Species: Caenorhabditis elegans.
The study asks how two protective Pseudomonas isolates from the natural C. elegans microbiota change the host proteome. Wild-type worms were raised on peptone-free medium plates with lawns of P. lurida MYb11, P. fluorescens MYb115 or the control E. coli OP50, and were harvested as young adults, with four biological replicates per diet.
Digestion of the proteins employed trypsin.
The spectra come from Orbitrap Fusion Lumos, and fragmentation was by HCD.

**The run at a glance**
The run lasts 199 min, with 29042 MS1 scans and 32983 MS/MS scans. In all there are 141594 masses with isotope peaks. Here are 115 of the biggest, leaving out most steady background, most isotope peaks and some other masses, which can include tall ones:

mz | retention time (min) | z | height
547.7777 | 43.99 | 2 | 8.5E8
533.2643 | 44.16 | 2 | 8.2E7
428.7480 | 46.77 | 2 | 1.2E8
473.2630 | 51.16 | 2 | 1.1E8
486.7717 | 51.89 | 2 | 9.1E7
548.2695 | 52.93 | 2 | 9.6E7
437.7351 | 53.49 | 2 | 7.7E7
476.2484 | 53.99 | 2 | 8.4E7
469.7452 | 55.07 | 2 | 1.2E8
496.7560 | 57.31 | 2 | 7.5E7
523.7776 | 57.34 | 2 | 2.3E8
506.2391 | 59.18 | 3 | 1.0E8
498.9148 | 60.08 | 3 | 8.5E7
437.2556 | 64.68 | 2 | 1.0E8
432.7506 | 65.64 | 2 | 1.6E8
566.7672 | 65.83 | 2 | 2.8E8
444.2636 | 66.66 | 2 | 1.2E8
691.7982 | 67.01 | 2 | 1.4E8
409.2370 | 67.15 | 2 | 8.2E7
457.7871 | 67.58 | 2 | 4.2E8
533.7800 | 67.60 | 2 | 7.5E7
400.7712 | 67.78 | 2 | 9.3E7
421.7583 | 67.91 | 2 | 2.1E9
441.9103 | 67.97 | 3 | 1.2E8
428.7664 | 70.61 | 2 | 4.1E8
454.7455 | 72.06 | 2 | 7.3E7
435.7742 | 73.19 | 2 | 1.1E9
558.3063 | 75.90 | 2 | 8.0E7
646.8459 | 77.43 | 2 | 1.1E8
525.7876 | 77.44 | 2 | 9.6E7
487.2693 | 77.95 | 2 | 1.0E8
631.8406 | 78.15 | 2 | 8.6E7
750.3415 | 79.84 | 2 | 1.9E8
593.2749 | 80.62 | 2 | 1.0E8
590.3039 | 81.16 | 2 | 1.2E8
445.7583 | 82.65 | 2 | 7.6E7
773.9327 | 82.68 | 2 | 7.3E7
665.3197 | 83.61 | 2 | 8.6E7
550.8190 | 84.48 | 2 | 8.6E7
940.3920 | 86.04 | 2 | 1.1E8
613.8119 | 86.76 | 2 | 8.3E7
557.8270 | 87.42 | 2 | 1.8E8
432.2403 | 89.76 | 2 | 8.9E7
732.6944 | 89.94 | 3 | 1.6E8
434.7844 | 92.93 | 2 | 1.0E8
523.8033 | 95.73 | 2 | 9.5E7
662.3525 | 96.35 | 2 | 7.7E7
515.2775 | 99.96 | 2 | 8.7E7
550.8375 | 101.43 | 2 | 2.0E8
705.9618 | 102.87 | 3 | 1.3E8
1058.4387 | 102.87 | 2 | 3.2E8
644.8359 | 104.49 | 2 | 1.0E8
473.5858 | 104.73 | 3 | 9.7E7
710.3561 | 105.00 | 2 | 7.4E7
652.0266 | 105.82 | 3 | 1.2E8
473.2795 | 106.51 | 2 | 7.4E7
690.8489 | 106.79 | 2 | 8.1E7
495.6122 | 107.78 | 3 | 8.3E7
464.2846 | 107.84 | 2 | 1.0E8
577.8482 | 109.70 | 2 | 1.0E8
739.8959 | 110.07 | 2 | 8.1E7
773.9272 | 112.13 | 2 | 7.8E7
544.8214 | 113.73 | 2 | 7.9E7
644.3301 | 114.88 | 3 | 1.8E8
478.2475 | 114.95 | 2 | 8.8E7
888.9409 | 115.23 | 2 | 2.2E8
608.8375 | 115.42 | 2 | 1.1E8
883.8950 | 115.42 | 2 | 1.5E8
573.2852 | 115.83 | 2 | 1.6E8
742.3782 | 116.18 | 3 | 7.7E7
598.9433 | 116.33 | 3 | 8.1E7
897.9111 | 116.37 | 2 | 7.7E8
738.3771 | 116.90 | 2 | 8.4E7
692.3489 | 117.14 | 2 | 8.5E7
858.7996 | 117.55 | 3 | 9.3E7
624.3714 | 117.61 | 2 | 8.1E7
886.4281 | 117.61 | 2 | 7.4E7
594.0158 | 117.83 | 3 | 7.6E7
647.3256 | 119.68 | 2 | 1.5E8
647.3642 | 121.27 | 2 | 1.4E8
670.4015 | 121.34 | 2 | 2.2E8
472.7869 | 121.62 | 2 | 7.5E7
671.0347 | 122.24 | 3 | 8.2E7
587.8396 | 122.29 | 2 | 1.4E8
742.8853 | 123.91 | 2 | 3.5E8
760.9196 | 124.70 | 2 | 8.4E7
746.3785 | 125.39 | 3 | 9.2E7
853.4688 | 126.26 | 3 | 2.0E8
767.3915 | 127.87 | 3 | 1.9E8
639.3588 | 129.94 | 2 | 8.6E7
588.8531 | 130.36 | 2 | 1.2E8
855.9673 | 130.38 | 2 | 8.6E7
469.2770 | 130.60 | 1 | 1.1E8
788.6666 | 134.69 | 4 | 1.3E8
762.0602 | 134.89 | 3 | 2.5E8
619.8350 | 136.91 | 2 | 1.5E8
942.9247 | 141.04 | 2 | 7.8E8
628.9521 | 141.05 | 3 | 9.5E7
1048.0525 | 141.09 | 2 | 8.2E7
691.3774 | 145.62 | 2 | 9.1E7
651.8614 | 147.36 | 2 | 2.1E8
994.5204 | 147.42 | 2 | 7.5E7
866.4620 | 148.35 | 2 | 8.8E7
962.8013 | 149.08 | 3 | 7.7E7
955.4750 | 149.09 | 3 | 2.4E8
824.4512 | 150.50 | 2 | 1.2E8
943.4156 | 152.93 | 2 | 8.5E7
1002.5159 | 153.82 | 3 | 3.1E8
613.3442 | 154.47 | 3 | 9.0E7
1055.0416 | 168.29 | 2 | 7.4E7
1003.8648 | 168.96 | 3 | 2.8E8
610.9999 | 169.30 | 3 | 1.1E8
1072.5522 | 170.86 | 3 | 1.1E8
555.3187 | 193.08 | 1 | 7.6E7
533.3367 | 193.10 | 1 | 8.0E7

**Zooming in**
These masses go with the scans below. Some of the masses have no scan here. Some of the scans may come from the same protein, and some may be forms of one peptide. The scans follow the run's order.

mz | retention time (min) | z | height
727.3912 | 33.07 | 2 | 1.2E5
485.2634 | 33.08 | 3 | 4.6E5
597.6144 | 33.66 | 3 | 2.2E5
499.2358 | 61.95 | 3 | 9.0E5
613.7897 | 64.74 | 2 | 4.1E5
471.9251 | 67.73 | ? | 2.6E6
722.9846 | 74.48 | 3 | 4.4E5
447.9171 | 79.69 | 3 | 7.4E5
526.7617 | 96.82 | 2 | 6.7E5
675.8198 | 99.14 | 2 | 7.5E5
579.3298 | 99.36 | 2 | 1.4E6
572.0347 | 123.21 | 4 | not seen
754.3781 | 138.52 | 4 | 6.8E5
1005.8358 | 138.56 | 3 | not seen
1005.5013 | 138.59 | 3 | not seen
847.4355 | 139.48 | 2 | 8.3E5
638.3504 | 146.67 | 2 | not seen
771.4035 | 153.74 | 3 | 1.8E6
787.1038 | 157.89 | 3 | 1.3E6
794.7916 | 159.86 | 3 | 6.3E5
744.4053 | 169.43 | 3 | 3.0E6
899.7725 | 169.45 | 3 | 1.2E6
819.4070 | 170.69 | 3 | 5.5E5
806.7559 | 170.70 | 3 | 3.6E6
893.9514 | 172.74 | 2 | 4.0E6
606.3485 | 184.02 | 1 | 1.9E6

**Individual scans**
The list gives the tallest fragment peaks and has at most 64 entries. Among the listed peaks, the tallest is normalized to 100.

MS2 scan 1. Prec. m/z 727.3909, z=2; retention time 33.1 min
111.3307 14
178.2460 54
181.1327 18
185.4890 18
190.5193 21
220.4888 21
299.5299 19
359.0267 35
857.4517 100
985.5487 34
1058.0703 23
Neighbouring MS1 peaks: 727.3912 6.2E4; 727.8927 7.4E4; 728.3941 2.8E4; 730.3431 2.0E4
Assignments:
- 857.4517: y7
- 985.5487: y8
Sequence: NSPVAKPVTEQQR (0.60)

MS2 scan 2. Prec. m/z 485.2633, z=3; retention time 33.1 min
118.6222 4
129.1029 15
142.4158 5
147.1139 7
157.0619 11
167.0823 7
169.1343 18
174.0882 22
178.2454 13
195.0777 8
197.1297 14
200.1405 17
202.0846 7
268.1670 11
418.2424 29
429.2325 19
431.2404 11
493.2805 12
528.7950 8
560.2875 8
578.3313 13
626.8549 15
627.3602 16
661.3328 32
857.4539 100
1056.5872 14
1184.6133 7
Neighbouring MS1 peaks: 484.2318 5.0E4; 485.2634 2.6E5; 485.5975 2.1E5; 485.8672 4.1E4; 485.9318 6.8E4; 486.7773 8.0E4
Assignments:
- 431.2404: y3
- 560.2875: y4
- 661.3328: y5
- 857.4539: y7
- 429.2325: y7++
- 493.2805: y8++
- 1056.5872: y9
- 528.7950: y9++
- 578.3313: y10++
- 626.8549: y11++
- 418.2424: y11+++
- 202.0846: b2
- 174.0882: a2
- 169.1343: int. PV-CO
- 197.1297: int. PV
- 200.1405: int. AK
- 268.1670: int. PVA
- 627.3602: y11++ iso1
Sequence: NSPVAKPVTEQQR (0.99)

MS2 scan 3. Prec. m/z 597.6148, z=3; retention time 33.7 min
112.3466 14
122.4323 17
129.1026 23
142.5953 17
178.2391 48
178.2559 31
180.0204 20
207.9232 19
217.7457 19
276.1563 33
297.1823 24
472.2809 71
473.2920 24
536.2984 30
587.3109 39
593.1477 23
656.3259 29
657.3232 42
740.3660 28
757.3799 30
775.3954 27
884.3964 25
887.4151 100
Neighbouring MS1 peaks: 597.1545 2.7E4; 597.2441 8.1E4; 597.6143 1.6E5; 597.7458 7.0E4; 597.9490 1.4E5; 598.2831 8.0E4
Assignments:
- 276.1563: y2
- 472.2809: y4
- 887.4151: y8
- 587.3109: b5
- 775.3954: b7
- 129.1026: y1-H2O
- 656.3259: b6-H2O
- 657.3232: b6-NH3
- 757.3799: b7-H2O
Sequence: KETVESTEN[Deamidated]GNEPVEK (0.65); or KETVESTENGN[Deamidated]EPVEK (0.10)

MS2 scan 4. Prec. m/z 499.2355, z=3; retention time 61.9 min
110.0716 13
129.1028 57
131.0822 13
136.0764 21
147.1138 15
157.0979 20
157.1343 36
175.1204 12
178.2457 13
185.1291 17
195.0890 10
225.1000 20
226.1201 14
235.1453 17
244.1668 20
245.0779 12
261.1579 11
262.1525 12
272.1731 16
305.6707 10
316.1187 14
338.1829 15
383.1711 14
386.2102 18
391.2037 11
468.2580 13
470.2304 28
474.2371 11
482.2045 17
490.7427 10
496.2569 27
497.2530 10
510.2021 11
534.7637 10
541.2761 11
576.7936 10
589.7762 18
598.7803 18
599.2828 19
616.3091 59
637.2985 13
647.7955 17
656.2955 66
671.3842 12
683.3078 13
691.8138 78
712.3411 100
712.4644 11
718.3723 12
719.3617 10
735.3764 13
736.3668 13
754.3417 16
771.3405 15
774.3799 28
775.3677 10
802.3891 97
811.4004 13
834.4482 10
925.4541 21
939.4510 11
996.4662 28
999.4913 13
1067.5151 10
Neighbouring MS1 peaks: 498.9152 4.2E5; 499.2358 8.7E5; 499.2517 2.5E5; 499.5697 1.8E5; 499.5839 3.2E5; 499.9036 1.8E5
Assignments:
- 175.1204: y1
- 272.1731: y2
- 616.3091: y5
- 802.3891: y6
- 939.4510: y7
- 470.2304: y7++
- 996.4662: y8
- 1067.5151: y9
- 598.7803: y10++
- 656.2955: y11++
- 691.8138: y12++
- 185.1291: b2
- 497.2530: y4-H2O
- 599.2828: y5-NH3
- 589.7762: y10-H2O++
- 683.3078: y12-NH3++
- 157.1343: a2
- 195.0890: int. GH
- 245.0779: int. DE
- 316.1187: int. ADE
- 110.0716: H immonium
Sequence: LADEAGHWTENPR (0.99)

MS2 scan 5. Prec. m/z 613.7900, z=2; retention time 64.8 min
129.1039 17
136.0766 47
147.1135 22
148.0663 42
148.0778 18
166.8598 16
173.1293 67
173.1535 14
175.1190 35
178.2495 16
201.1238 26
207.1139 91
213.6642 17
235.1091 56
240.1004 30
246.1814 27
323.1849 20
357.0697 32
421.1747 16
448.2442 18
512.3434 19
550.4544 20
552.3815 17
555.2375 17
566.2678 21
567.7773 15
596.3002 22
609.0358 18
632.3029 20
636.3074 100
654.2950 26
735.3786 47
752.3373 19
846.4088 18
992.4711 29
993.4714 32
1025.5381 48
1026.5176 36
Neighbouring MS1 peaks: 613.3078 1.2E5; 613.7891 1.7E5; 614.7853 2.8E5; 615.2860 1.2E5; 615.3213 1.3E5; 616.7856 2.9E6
Assignments:
- 147.1135: y1
- 246.1814: y2
- 448.2442: y4
- 636.3074: y6
- 735.3786: y7
- 992.4711: y9
- 235.1091: b2
- 129.1039: y1-H2O
- 846.4088: y8-NH3
- 207.1139: a2
- 421.1747: int. YEQ
- 136.0766: Y immonium
- 993.4714: y9 iso1
Sequence: AYEQVGMSDVK (0.99)

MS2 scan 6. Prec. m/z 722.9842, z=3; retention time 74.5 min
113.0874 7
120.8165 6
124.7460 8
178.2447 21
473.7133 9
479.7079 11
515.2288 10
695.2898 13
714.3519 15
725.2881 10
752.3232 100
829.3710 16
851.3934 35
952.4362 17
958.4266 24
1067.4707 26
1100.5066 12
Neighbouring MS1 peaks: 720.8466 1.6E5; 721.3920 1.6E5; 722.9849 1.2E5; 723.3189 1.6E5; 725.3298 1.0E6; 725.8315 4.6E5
Assignments:
- 695.2898: y5
- 752.3232: y6
- 851.3934: y7
- 952.4362: y8
- 1067.4707: y9
- 714.3519: b7
- 829.3710: b8
- 958.4266: b9
- 479.7079: b9++
- 515.2288: b10++
- 1100.5066: b11
Sequence: AGNEKDVDEAADTVGC[Carbamidomethyl]C[Carbamidomethyl]SLR (0.90)

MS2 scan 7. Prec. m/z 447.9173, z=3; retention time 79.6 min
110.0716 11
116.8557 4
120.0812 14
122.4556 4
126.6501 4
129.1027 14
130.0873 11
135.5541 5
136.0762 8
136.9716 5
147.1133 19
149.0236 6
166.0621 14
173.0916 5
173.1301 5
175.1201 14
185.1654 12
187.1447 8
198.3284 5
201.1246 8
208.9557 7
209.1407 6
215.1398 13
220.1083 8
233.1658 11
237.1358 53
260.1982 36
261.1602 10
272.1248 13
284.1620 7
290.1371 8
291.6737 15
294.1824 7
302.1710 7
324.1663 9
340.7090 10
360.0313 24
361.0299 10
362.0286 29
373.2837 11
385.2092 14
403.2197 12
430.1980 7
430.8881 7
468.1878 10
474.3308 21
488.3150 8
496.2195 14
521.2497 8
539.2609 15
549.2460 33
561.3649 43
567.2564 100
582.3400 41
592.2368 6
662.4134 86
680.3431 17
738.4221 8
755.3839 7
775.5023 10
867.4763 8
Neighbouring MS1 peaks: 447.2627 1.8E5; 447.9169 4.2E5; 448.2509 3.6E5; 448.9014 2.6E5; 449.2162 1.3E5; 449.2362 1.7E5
Assignments: none
Sequence: no peptide assigned

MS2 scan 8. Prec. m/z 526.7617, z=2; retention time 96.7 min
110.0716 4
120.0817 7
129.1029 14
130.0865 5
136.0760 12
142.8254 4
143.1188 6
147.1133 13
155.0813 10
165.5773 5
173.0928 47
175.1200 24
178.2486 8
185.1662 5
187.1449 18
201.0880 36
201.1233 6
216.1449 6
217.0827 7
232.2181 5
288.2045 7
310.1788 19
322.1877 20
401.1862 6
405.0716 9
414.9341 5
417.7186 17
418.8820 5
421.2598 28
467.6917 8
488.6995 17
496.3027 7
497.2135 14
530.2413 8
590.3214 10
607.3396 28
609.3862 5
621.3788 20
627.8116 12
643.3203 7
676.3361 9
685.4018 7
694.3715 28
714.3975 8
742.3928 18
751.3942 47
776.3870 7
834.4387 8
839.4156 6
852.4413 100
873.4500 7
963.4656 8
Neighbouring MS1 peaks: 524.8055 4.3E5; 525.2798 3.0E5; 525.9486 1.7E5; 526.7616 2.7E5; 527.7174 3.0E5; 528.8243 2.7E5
Assignments:
- 175.1200: y1
- 322.1877: y2
- 421.2598: y3
- 607.3396: y4
- 694.3715: y5
- 751.3942: y6
- 852.4413: y7
- 201.0880: b2
- 834.4387: y7-H2O
- 417.7186: y7-H2O++
- 963.4656: y8-H2O
- 173.0928: a2
- 120.0817: F immonium
Sequence: AETGSWVFR (0.99)

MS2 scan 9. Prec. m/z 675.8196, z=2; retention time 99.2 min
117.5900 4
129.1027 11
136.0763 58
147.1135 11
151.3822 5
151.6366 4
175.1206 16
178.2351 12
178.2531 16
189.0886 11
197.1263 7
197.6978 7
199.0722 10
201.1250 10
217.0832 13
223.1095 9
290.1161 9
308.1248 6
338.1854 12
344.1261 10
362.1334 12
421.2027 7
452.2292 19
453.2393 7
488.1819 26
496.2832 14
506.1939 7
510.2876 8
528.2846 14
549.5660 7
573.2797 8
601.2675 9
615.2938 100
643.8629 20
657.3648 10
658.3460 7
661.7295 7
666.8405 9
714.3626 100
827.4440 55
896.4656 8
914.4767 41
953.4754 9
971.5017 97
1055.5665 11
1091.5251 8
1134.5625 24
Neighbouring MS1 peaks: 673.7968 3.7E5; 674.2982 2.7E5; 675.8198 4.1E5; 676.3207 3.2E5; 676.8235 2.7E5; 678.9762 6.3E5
Assignments:
- 175.1206: y1
- 338.1854: y2
- 452.2292: y3
- 615.2938: y4
- 714.3626: y5
- 827.4440: y6
- 914.4767: y7
- 971.5017: y8
- 1134.5625: y9
- 217.0832: b2
- 896.4656: y7-H2O
- 199.0722: b2-H2O
- 362.1334: b3-H2O
- 506.1939: b5-H2O
- 189.0886: a2
- 201.1250: int. SL
- 290.1161: int. SYG-H2O
- 308.1248: int. SYG
- 136.0763: Y immonium
Sequence: ESYGSLVYNYR (0.99)

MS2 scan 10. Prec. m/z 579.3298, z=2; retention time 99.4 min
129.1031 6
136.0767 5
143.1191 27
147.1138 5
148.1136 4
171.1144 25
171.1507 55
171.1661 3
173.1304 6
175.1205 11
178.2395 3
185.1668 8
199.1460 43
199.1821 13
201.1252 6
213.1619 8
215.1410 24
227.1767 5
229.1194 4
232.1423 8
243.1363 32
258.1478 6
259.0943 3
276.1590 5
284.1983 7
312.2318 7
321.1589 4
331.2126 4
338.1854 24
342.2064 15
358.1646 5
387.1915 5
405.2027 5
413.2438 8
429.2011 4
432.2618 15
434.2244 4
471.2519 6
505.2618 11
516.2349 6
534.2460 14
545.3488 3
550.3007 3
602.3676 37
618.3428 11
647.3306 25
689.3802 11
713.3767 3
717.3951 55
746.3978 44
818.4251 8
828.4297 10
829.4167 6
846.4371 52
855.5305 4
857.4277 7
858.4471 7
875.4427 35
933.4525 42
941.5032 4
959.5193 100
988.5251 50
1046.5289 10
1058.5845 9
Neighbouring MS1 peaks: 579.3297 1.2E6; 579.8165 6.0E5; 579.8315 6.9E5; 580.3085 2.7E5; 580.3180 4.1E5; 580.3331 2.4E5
Assignments:
- 175.1205: y1
- 232.1423: y2
- 331.2126: y3
- 432.2618: y4
- 545.3488: y5
- 602.3676: y6
- 717.3951: y7
- 846.4371: y8
- 959.5193: y9
- 1058.5845: y10
- 199.1460: b2
- 312.2318: b3
- 828.4297: y8-H2O
- 829.4167: y8-NH3
- 941.5032: y9-H2O
- 171.1507: a2
- 143.1191: int. GL-CO
- 171.1144: int. GL
- 173.1304: int. TV-CO
- 185.1668: int. VL-CO
- 201.1252: int. TV
- 213.1619: int. VL
- 215.1410: int. LT
- 243.1363: int. LE
- 258.1478: int. TVG
- 342.2064: int. VLE
- 358.1646: int. LED
- 387.1915: int. DGLT
Sequence: VVLEDGLTVGR (0.99)

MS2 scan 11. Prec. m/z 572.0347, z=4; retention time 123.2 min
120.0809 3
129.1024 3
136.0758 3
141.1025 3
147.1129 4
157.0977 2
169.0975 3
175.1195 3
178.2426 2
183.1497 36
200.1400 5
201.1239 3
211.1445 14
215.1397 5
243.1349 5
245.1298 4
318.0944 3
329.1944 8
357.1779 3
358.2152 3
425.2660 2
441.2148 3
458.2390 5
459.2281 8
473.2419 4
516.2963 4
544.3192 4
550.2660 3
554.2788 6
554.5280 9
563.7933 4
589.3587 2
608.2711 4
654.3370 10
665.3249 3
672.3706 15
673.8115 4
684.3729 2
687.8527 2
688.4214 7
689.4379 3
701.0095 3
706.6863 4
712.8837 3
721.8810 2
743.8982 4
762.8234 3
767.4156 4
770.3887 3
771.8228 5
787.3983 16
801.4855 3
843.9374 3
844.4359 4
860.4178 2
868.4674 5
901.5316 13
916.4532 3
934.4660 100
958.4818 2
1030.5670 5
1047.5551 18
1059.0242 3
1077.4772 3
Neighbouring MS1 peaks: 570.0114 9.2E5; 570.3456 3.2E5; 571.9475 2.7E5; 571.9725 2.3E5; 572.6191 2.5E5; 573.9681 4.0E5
Assignments:
- 175.1195: y1
- 425.2660: y3
- 654.3370: y5
- 767.4156: y6
- 868.4674: y7
- 712.8837: y12++
- 770.3887: y13++
- 843.9374: y14++
- 1059.0242: y18++
- 554.2788: y19++++
- 169.0975: b2
- 673.8115: b12++
- 141.1025: a2
- 120.0809: F immonium
- 554.5280: y19++++ iso1
- 844.4359: y14++ iso1
Sequence: APSDDLFDRLDTATLNDHLR (0.90)

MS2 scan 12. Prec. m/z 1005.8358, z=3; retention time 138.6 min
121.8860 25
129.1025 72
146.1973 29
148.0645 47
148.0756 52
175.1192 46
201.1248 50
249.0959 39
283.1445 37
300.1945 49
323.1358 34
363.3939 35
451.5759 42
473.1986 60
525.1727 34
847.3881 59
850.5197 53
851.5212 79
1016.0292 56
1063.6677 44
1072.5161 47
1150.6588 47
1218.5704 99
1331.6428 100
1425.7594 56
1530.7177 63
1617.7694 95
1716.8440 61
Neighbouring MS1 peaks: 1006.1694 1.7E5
Assignments:
- 175.1192: y1
- 847.3881: y7
- 1218.5704: y10
- 1331.6428: y11
- 1617.7694: y14
- 1716.8440: y15
- 473.1986: b4
- 300.1945: int. SIV
Sequence: DNKDADVLINSIVSAQLNEKDDDVVER at M+1 (0.90)

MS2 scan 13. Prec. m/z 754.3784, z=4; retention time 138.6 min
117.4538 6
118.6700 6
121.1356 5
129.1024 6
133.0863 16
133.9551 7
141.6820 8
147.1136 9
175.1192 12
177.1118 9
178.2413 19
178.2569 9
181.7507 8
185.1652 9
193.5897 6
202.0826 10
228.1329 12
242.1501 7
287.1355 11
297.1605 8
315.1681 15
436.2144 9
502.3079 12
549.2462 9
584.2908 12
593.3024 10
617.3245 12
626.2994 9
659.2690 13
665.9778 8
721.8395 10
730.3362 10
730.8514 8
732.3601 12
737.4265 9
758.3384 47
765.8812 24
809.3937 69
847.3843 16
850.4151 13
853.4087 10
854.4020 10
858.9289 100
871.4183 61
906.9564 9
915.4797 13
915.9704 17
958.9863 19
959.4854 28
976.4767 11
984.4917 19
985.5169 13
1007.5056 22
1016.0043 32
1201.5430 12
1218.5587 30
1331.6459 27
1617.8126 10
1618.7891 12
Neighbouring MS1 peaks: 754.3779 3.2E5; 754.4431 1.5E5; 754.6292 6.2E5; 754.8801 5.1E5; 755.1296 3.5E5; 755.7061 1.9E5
Assignments:
- 175.1192: y1
- 502.3079: y4
- 617.3245: y5
- 732.3601: y6
- 847.3843: y7
- 1218.5587: y10
- 1331.6459: y11
- 765.8812: y13++
- 1617.8126: y14
- 809.3937: y14++
- 858.9289: y15++
- 915.4797: y16++
- 958.9863: y17++
- 1016.0043: y18++
- 659.2690: b6
- 758.3384: b7
- 871.4183: b8
- 436.2144: b8++
- 984.4917: b9
- 593.3024: b11++
- 287.1355: y2-NH3
- 1201.5430: y10-NH3
- 721.8395: y12-NH3++
- 850.4151: y15-NH3++
- 906.9564: y16-NH3++
- 1007.5056: y18-NH3++
- 853.4087: b8-H2O
- 854.4020: b8-NH3
- 584.2908: b11-H2O++
- 202.0826: a2
- 730.3362: a7
- 242.1501: int. QL
- 315.1681: int. KDA
- 959.4854: y17++ iso1
Sequence: DNKDADVLINSIVSAQLNEKDDDVVER (0.99)

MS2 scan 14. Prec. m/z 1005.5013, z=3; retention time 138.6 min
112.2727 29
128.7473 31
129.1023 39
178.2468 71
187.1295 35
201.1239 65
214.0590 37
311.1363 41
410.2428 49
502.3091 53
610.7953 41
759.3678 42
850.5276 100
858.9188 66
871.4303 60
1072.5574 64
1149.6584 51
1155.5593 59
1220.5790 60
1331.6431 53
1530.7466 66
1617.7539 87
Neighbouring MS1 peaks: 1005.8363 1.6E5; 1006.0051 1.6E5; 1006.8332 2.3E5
The same neutral mass as scan 13, in a different charge state and at about the same time. The peaks in common include scan 13's b8, y11 and y15++.
Assignments:
- 1331.6431: y11
- 1530.7466: y13
- 1617.7539: y14
- 858.9188: y15++
- 1072.5574: y19++
- 871.4303: b8
Sequence: DNKDADVLINSIVSAQLNEKDDDVVER (0.60)

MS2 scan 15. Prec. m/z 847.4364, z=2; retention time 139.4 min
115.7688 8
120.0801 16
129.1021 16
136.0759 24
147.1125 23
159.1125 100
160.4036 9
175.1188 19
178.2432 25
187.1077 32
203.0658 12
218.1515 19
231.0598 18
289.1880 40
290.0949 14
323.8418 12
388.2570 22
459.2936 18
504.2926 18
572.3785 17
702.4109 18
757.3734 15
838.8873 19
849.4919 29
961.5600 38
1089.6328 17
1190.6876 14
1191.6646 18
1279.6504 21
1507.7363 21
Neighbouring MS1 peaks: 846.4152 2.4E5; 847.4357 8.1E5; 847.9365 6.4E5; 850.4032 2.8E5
Assignments:
- 147.1125: y1
- 218.1515: y2
- 289.1880: y3
- 388.2570: y4
- 459.2936: y5
- 572.3785: y6
- 961.5600: y9
- 1089.6328: y10
- 1190.6876: y11
- 187.1077: b2
- 129.1021: y1-H2O
- 159.1125: a2
- 203.0658: int. DS
- 231.0598: int. DD
- 120.0801: F immonium
Sequence: SVDDSTQLFELAVAAK (0.99)

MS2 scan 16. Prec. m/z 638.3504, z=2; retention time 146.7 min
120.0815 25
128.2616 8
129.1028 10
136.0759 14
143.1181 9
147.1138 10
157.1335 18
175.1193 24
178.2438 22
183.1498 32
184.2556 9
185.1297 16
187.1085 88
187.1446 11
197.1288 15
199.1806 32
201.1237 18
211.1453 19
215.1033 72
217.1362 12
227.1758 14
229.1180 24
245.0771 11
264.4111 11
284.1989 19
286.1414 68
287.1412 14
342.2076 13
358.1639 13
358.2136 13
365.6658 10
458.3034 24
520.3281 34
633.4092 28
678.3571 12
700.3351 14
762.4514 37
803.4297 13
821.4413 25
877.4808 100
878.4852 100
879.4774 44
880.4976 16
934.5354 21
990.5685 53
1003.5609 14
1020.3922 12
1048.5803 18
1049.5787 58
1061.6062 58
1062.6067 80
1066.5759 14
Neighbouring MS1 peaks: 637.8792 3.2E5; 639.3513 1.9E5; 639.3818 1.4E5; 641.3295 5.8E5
Assignments:
- 175.1193: y1
- 520.3281: y4
- 633.4092: y5
- 762.4514: y6
- 877.4808: y7
- 990.5685: y8
- 1061.6062: y9
- 215.1033: b2
- 286.1414: b3
- 187.1085: a2
- 157.1335: int. AL-CO
- 185.1297: int. AL
- 201.1237: int. LD-CO
- 229.1180: int. LD
- 245.0771: int. DE
- 284.1989: int. VAL
- 358.1639: int. LDE
- 120.0815: F immonium
- 878.4852: y7 iso1
Sequence: DVALDEIVVFR (0.99)

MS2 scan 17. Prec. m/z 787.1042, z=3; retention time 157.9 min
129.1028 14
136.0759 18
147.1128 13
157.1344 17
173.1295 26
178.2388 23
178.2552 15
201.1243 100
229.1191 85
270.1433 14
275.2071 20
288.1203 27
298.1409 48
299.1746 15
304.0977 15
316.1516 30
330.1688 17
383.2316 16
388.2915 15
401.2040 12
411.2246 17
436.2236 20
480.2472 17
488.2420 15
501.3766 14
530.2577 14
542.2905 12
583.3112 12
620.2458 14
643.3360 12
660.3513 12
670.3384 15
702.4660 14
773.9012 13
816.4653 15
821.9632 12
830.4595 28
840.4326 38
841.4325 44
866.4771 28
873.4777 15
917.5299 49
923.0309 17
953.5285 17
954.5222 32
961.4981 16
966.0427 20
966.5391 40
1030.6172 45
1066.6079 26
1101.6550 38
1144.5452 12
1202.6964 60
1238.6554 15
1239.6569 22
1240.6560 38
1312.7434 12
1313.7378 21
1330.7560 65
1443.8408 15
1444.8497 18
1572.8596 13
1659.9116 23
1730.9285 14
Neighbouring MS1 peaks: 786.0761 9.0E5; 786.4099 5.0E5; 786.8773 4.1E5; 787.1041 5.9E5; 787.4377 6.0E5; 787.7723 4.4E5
Assignments:
- 147.1128: y1
- 275.2071: y2
- 388.2915: y3
- 501.3766: y4
- 917.5299: y8
- 1030.6172: y9
- 1101.6550: y10
- 1202.6964: y11
- 1330.7560: y12
- 1443.8408: y13
- 1659.9116: y15
- 830.4595: y15++
- 1730.9285: y16
- 966.0427: y18++
- 229.1191: b2
- 316.1516: b3
- 129.1028: y1-H2O
- 1312.7434: y12-H2O
- 1313.7378: y12-NH3
- 298.1409: b3-H2O
- 411.2246: b4-H2O
- 1240.6560: b12-H2O
- 201.1243: a2
- 288.1203: int. ASE
- 401.2040: int. IASE
- 966.5391: y18++ iso1
- 1444.8497: y13 iso1
Sequence: VESLSIASEIQTALTDAEILKK (0.99)

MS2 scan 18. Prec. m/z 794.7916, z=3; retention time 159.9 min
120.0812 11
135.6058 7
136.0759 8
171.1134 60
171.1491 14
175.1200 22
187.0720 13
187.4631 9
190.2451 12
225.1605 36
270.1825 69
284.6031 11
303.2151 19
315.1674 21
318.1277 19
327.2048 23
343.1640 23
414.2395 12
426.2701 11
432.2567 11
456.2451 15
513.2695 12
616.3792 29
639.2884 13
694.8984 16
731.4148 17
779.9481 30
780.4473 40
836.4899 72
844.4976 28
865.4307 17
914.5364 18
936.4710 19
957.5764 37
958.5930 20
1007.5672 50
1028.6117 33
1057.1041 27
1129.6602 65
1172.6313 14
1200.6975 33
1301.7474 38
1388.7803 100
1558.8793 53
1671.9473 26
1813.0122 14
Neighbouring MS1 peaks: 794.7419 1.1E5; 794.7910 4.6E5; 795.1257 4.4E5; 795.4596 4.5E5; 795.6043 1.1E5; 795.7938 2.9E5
Assignments:
- 175.1200: y1
- 303.2151: y2
- 432.2567: y3
- 616.3792: y5
- 731.4148: y6
- 844.4976: y7
- 957.5764: y8
- 1028.6117: y9
- 1129.6602: y10
- 1200.6975: y11
- 1301.7474: y12
- 1388.7803: y13
- 694.8984: y13++
- 1558.8793: y15
- 779.9481: y15++
- 836.4899: y16++
- 914.5364: y18++
- 1007.5672: y20++
- 1057.1041: y21++
- 171.1134: b2
- 270.1825: b3
- 426.2701: b5
- 187.0720: int. GE
- 327.2048: int. AVVG
- 343.1640: int. VGEG
- 780.4473: y15++ iso1
Sequence: VAVVGEGVIGLSTATAILDLAEKR (0.99)

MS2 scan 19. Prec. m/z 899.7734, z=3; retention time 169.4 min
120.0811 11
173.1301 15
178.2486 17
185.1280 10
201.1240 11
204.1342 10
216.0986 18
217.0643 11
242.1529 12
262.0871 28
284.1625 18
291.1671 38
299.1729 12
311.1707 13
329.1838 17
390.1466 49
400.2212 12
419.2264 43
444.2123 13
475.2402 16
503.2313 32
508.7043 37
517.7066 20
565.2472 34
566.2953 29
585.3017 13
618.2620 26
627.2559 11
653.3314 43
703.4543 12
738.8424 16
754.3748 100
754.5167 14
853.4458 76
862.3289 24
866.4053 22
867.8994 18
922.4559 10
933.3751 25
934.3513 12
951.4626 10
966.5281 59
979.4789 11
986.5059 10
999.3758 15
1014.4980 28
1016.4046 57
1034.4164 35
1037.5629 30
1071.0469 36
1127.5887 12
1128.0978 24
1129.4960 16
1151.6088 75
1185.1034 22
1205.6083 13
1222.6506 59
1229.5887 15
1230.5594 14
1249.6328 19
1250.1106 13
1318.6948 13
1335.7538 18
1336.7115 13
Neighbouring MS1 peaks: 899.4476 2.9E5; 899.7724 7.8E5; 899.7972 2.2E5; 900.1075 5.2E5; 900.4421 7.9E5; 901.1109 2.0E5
Assignments:
- 204.1342: y2
- 291.1671: y3
- 419.2264: y5
- 566.2953: y6
- 653.3314: y7
- 754.3748: y8
- 853.4458: y9
- 966.5281: y10
- 1037.5629: y11
- 1151.6088: y12
- 1222.6506: y13
- 262.0871: b2
- 390.1466: b3
- 503.2313: b4
- 618.2620: b5
- 862.3289: b7
- 933.3751: b8
- 1034.4164: b9
- 1205.6083: y13-NH3
- 1318.6948: y14-NH3
- 1016.4046: b9-H2O
- 1129.4960: b10-H2O
- 173.1301: int. LS-CO
- 185.1280: int. LA
- 201.1240: int. LS
- 216.0986: int. SQ
- 242.1529: int. QI
- 299.1729: int. LAN
- 311.1707: int. LSQ-H2O
- 329.1838: int. LSQ
- 400.2212: int. SQLA
- 120.0811: F immonium
Sequence: M[Oxidation]NQIDEDATLSQLANALVTSFGASGK (0.99)

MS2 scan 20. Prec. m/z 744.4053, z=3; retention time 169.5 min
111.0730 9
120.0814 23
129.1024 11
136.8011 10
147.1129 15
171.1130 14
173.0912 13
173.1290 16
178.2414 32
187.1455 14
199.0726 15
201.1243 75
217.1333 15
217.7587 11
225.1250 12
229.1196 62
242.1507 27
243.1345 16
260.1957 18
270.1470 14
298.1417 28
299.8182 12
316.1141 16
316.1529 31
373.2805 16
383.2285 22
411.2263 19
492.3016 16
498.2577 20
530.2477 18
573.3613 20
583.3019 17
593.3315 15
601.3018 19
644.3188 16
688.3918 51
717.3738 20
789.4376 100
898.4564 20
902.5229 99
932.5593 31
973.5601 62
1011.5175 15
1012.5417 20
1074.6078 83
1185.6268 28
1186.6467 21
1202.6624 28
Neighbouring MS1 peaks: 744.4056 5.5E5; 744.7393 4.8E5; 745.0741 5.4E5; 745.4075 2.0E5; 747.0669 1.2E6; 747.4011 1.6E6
Against scan 17, this peptide measures about 128.10 Da lighter. Recurring here: that scan's b2, b3 and y1. Shifted by that mass: that scan's y3 to 260.1957 (y2 here), y4 to 373.2805 (y3 here), y8 to 789.4376 (y7 here), y9 to 902.5229 (y8 here), y10 to 973.5601 (y9 here).
Assignments:
- 147.1129: y1
- 260.1957: y2
- 373.2805: y3
- 187.1455: y3++
- 573.3613: y5
- 688.3918: y6
- 789.4376: y7
- 902.5229: y8
- 973.5601: y9
- 1074.6078: y10
- 1202.6624: y11
- 229.1196: b2
- 316.1529: b3
- 129.1024: y1-H2O
- 1185.6268: y11-NH3
- 593.3315: y11-NH3++
- 298.1417: b3-H2O
- 411.2263: b4-H2O
- 498.2577: b5-H2O
- 898.4564: b9-H2O
- 201.1243: a2
- 173.0912: int. TA
- 225.1250: int. EI-H2O
- 242.1507: int. IQ
- 243.1345: int. EI
- 316.1141: int. DAE
Sequence: VESLSIASEIQTALTDAEILK (0.99)

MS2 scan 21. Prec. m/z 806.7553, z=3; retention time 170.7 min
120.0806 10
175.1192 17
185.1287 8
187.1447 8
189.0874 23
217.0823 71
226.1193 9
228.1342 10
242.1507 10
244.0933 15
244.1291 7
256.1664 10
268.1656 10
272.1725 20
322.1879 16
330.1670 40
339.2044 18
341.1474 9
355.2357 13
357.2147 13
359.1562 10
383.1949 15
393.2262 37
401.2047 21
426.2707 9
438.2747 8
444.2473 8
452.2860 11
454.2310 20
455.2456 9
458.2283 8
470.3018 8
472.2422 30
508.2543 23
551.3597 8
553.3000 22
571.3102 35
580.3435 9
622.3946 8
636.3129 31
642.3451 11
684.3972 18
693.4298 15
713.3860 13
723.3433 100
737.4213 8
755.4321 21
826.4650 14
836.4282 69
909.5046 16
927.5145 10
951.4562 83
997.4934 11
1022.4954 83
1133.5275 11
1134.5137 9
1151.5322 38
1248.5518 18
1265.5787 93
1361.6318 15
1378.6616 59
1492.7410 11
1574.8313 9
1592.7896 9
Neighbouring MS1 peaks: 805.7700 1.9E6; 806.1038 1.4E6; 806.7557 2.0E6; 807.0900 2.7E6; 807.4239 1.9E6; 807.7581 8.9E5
Assignments:
- 175.1192: y1
- 322.1879: y2
- 393.2262: y3
- 508.2543: y4
- 636.3129: y5
- 723.3433: y6
- 836.4282: y7
- 951.4562: y8
- 1022.4954: y9
- 1151.5322: y10
- 1265.5787: y11
- 1378.6616: y12
- 1592.7896: y14
- 217.0823: b2
- 330.1670: b3
- 401.2047: b4
- 472.2422: b5
- 571.3102: b6
- 684.3972: b7
- 755.4321: b8
- 826.4650: b9
- 927.5145: b10
- 1133.5275: y10-H2O
- 1134.5137: y10-NH3
- 1248.5518: y11-NH3
- 1361.6318: y12-NH3
- 383.1949: b4-H2O
- 454.2310: b5-H2O
- 553.3000: b6-H2O
- 737.4213: b8-H2O
- 909.5046: b10-H2O
- 189.0874: a2
- 444.2473: a5
- 185.1287: int. IA
- 226.1193: int. AAT-H2O
- 228.1342: int. LN
- 242.1507: int. AAV
- 244.0933: int. NE
- 244.1291: int. AAT
- 256.1664: int. IAA
- 355.2357: int. IAAV
- 357.2147: int. LAAT
- 120.0806: F immonium
Sequence: SEIAAVLAATILNEADLSQDAFR (0.99)

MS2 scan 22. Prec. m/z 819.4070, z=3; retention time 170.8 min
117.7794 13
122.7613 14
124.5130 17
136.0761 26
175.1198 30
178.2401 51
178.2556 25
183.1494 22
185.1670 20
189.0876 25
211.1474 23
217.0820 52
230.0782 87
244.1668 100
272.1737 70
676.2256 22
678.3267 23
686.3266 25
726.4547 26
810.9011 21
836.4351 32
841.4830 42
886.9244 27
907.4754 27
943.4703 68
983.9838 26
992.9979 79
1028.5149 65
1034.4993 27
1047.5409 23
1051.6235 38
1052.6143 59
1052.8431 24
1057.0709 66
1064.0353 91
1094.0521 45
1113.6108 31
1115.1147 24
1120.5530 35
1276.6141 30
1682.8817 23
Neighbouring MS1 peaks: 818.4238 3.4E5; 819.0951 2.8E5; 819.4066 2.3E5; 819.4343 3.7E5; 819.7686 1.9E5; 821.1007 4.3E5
Assignments:
- 175.1198: y1
- 836.4351: y7
- 886.9244: y16++
- 943.4703: y17++
- 992.9979: y18++
- 1028.5149: y19++
- 1064.0353: y20++
- 1120.5530: y21++
- 217.0820: b2
- 983.9838: y18-H2O++
- 189.0876: a2
Sequence: SEIAAVLAATILNEADLSQDAFR and a potassium ion in place of a proton (+37.956 Da), position not fixed by the fragments (0.40)

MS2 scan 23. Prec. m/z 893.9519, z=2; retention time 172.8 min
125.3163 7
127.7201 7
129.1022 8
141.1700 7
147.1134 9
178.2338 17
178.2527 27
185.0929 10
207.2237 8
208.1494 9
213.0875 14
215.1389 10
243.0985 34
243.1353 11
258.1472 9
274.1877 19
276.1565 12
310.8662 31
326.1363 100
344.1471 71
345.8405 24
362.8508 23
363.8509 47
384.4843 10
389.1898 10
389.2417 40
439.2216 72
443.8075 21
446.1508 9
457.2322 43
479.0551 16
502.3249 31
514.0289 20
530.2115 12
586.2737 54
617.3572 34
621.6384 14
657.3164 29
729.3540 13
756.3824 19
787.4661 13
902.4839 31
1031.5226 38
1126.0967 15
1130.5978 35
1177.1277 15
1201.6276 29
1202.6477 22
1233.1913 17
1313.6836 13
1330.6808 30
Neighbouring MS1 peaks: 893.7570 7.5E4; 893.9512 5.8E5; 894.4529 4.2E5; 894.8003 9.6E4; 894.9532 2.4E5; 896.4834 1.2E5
Assignments:
- 147.1134: y1
- 276.1565: y2
- 389.2417: y3
- 502.3249: y4
- 617.3572: y5
- 787.4661: y7
- 902.4839: y8
- 1031.5226: y9
- 1130.5978: y10
- 1201.6276: y11
- 1330.6808: y12
- 243.0985: b2
- 344.1471: b3
- 457.2322: b4
- 586.2737: b5
- 657.3164: b6
- 756.3824: b7
- 129.1022: y1-H2O
- 258.1472: y2-H2O
- 326.1363: b3-H2O
- 439.2216: b4-H2O
- 215.1389: int. TL
- 243.1353: int. LE
Sequence: [Acetyl]-AETLEAVEDAVDILEK (0.99)

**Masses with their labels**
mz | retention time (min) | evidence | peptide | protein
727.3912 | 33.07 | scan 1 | NSPVAKPVTEQQR (uncertain) | dnj-11, if the peptide is right
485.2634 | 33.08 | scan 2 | NSPVAKPVTEQQR | dnj-11
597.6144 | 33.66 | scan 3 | KETVESTEN[Deamidated]GNEPVEK (uncertain) | gldi-11, if the peptide is right
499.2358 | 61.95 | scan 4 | LADEAGHWTENPR | dnj-11
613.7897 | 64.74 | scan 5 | AYEQVGMSDVK | dnj-11
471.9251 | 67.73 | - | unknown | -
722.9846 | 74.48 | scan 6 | AGNEKDVDEAADTVGC[Carbamidomethyl]C[Carbamidomethyl]SLR | top-1
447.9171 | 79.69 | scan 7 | unknown | -
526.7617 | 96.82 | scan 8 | AETGSWVFR | npp-10
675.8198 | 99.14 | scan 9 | ESYGSLVYNYR | ddo-3
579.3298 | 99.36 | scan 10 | VVLEDGLTVGR | npp-10
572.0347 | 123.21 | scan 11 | APSDDLFDRLDTATLNDHLR | top-1
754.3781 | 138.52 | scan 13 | DNKDADVLINSIVSAQLNEKDDDVVER | cope-1
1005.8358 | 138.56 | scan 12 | DNKDADVLINSIVSAQLNEKDDDVVER at M+1 | cope-1
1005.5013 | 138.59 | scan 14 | DNKDADVLINSIVSAQLNEKDDDVVER (uncertain) | cope-1, if the peptide is right
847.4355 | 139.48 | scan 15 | SVDDSTQLFELAVAAK | npp-10
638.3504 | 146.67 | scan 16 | DVALDEIVVFR | npp-10
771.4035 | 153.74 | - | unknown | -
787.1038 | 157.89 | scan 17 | VESLSIASEIQTALTDAEILKK | dnj-11
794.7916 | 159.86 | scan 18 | VAVVGEGVIGLSTATAILDLAEKR | ddo-3
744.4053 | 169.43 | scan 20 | VESLSIASEIQTALTDAEILK | dnj-11
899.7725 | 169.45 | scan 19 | M[Oxidation]NQIDEDATLSQLANALVTSFGASGK | cope-1
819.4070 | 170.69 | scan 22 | SEIAAVLAATILNEADLSQDAFR with a potassium ion in place of a proton (+37.956 Da) (unlocalised) (only a guess) | cope-1, if the peptide is right
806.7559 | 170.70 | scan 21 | SEIAAVLAATILNEADLSQDAFR | cope-1
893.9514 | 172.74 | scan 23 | [Acetyl]-AETLEAVEDAVDILEK | gldi-11
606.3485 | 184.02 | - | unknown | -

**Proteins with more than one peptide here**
- Scans 2, 4, 5, 17 and 20: 5 peptides of DnaJ homolog subfamily C member 2 (dnj-11, Q94216). These scans cover residues 48-60, 152-162, 369-381 and 409-430 of its 589 residues. Scan 1 may belong here too.
- Scans 6 and 11: 2 peptides of DNA topoisomerase 1 (top-1, O17966). These scans cover residues 531-550 and 608-627 of its 806 residues.
- Scans 8, 10, 15 and 16: 4 peptides of Nuclear pore complex protein Nup98-Nup96 (npp-10, G5EEH9). These scans cover residues 798-808, 824-834, 907-915 and 1519-1534 of its 1678 residues.
- Scans 9 and 18: 2 peptides of D-aspartate oxidase 3 (ddo-3, O01739). These scans cover residues 20-43 and 123-133 of its 383 residues.
- Scans 12, 13, 19 and 21: 3 peptides of Coatomer subunit epsilon (cope-1, O62246). These scans cover residues 102-124, 158-183 and 232-258 of its 292 residues. Scans 14 and 22 may belong here too.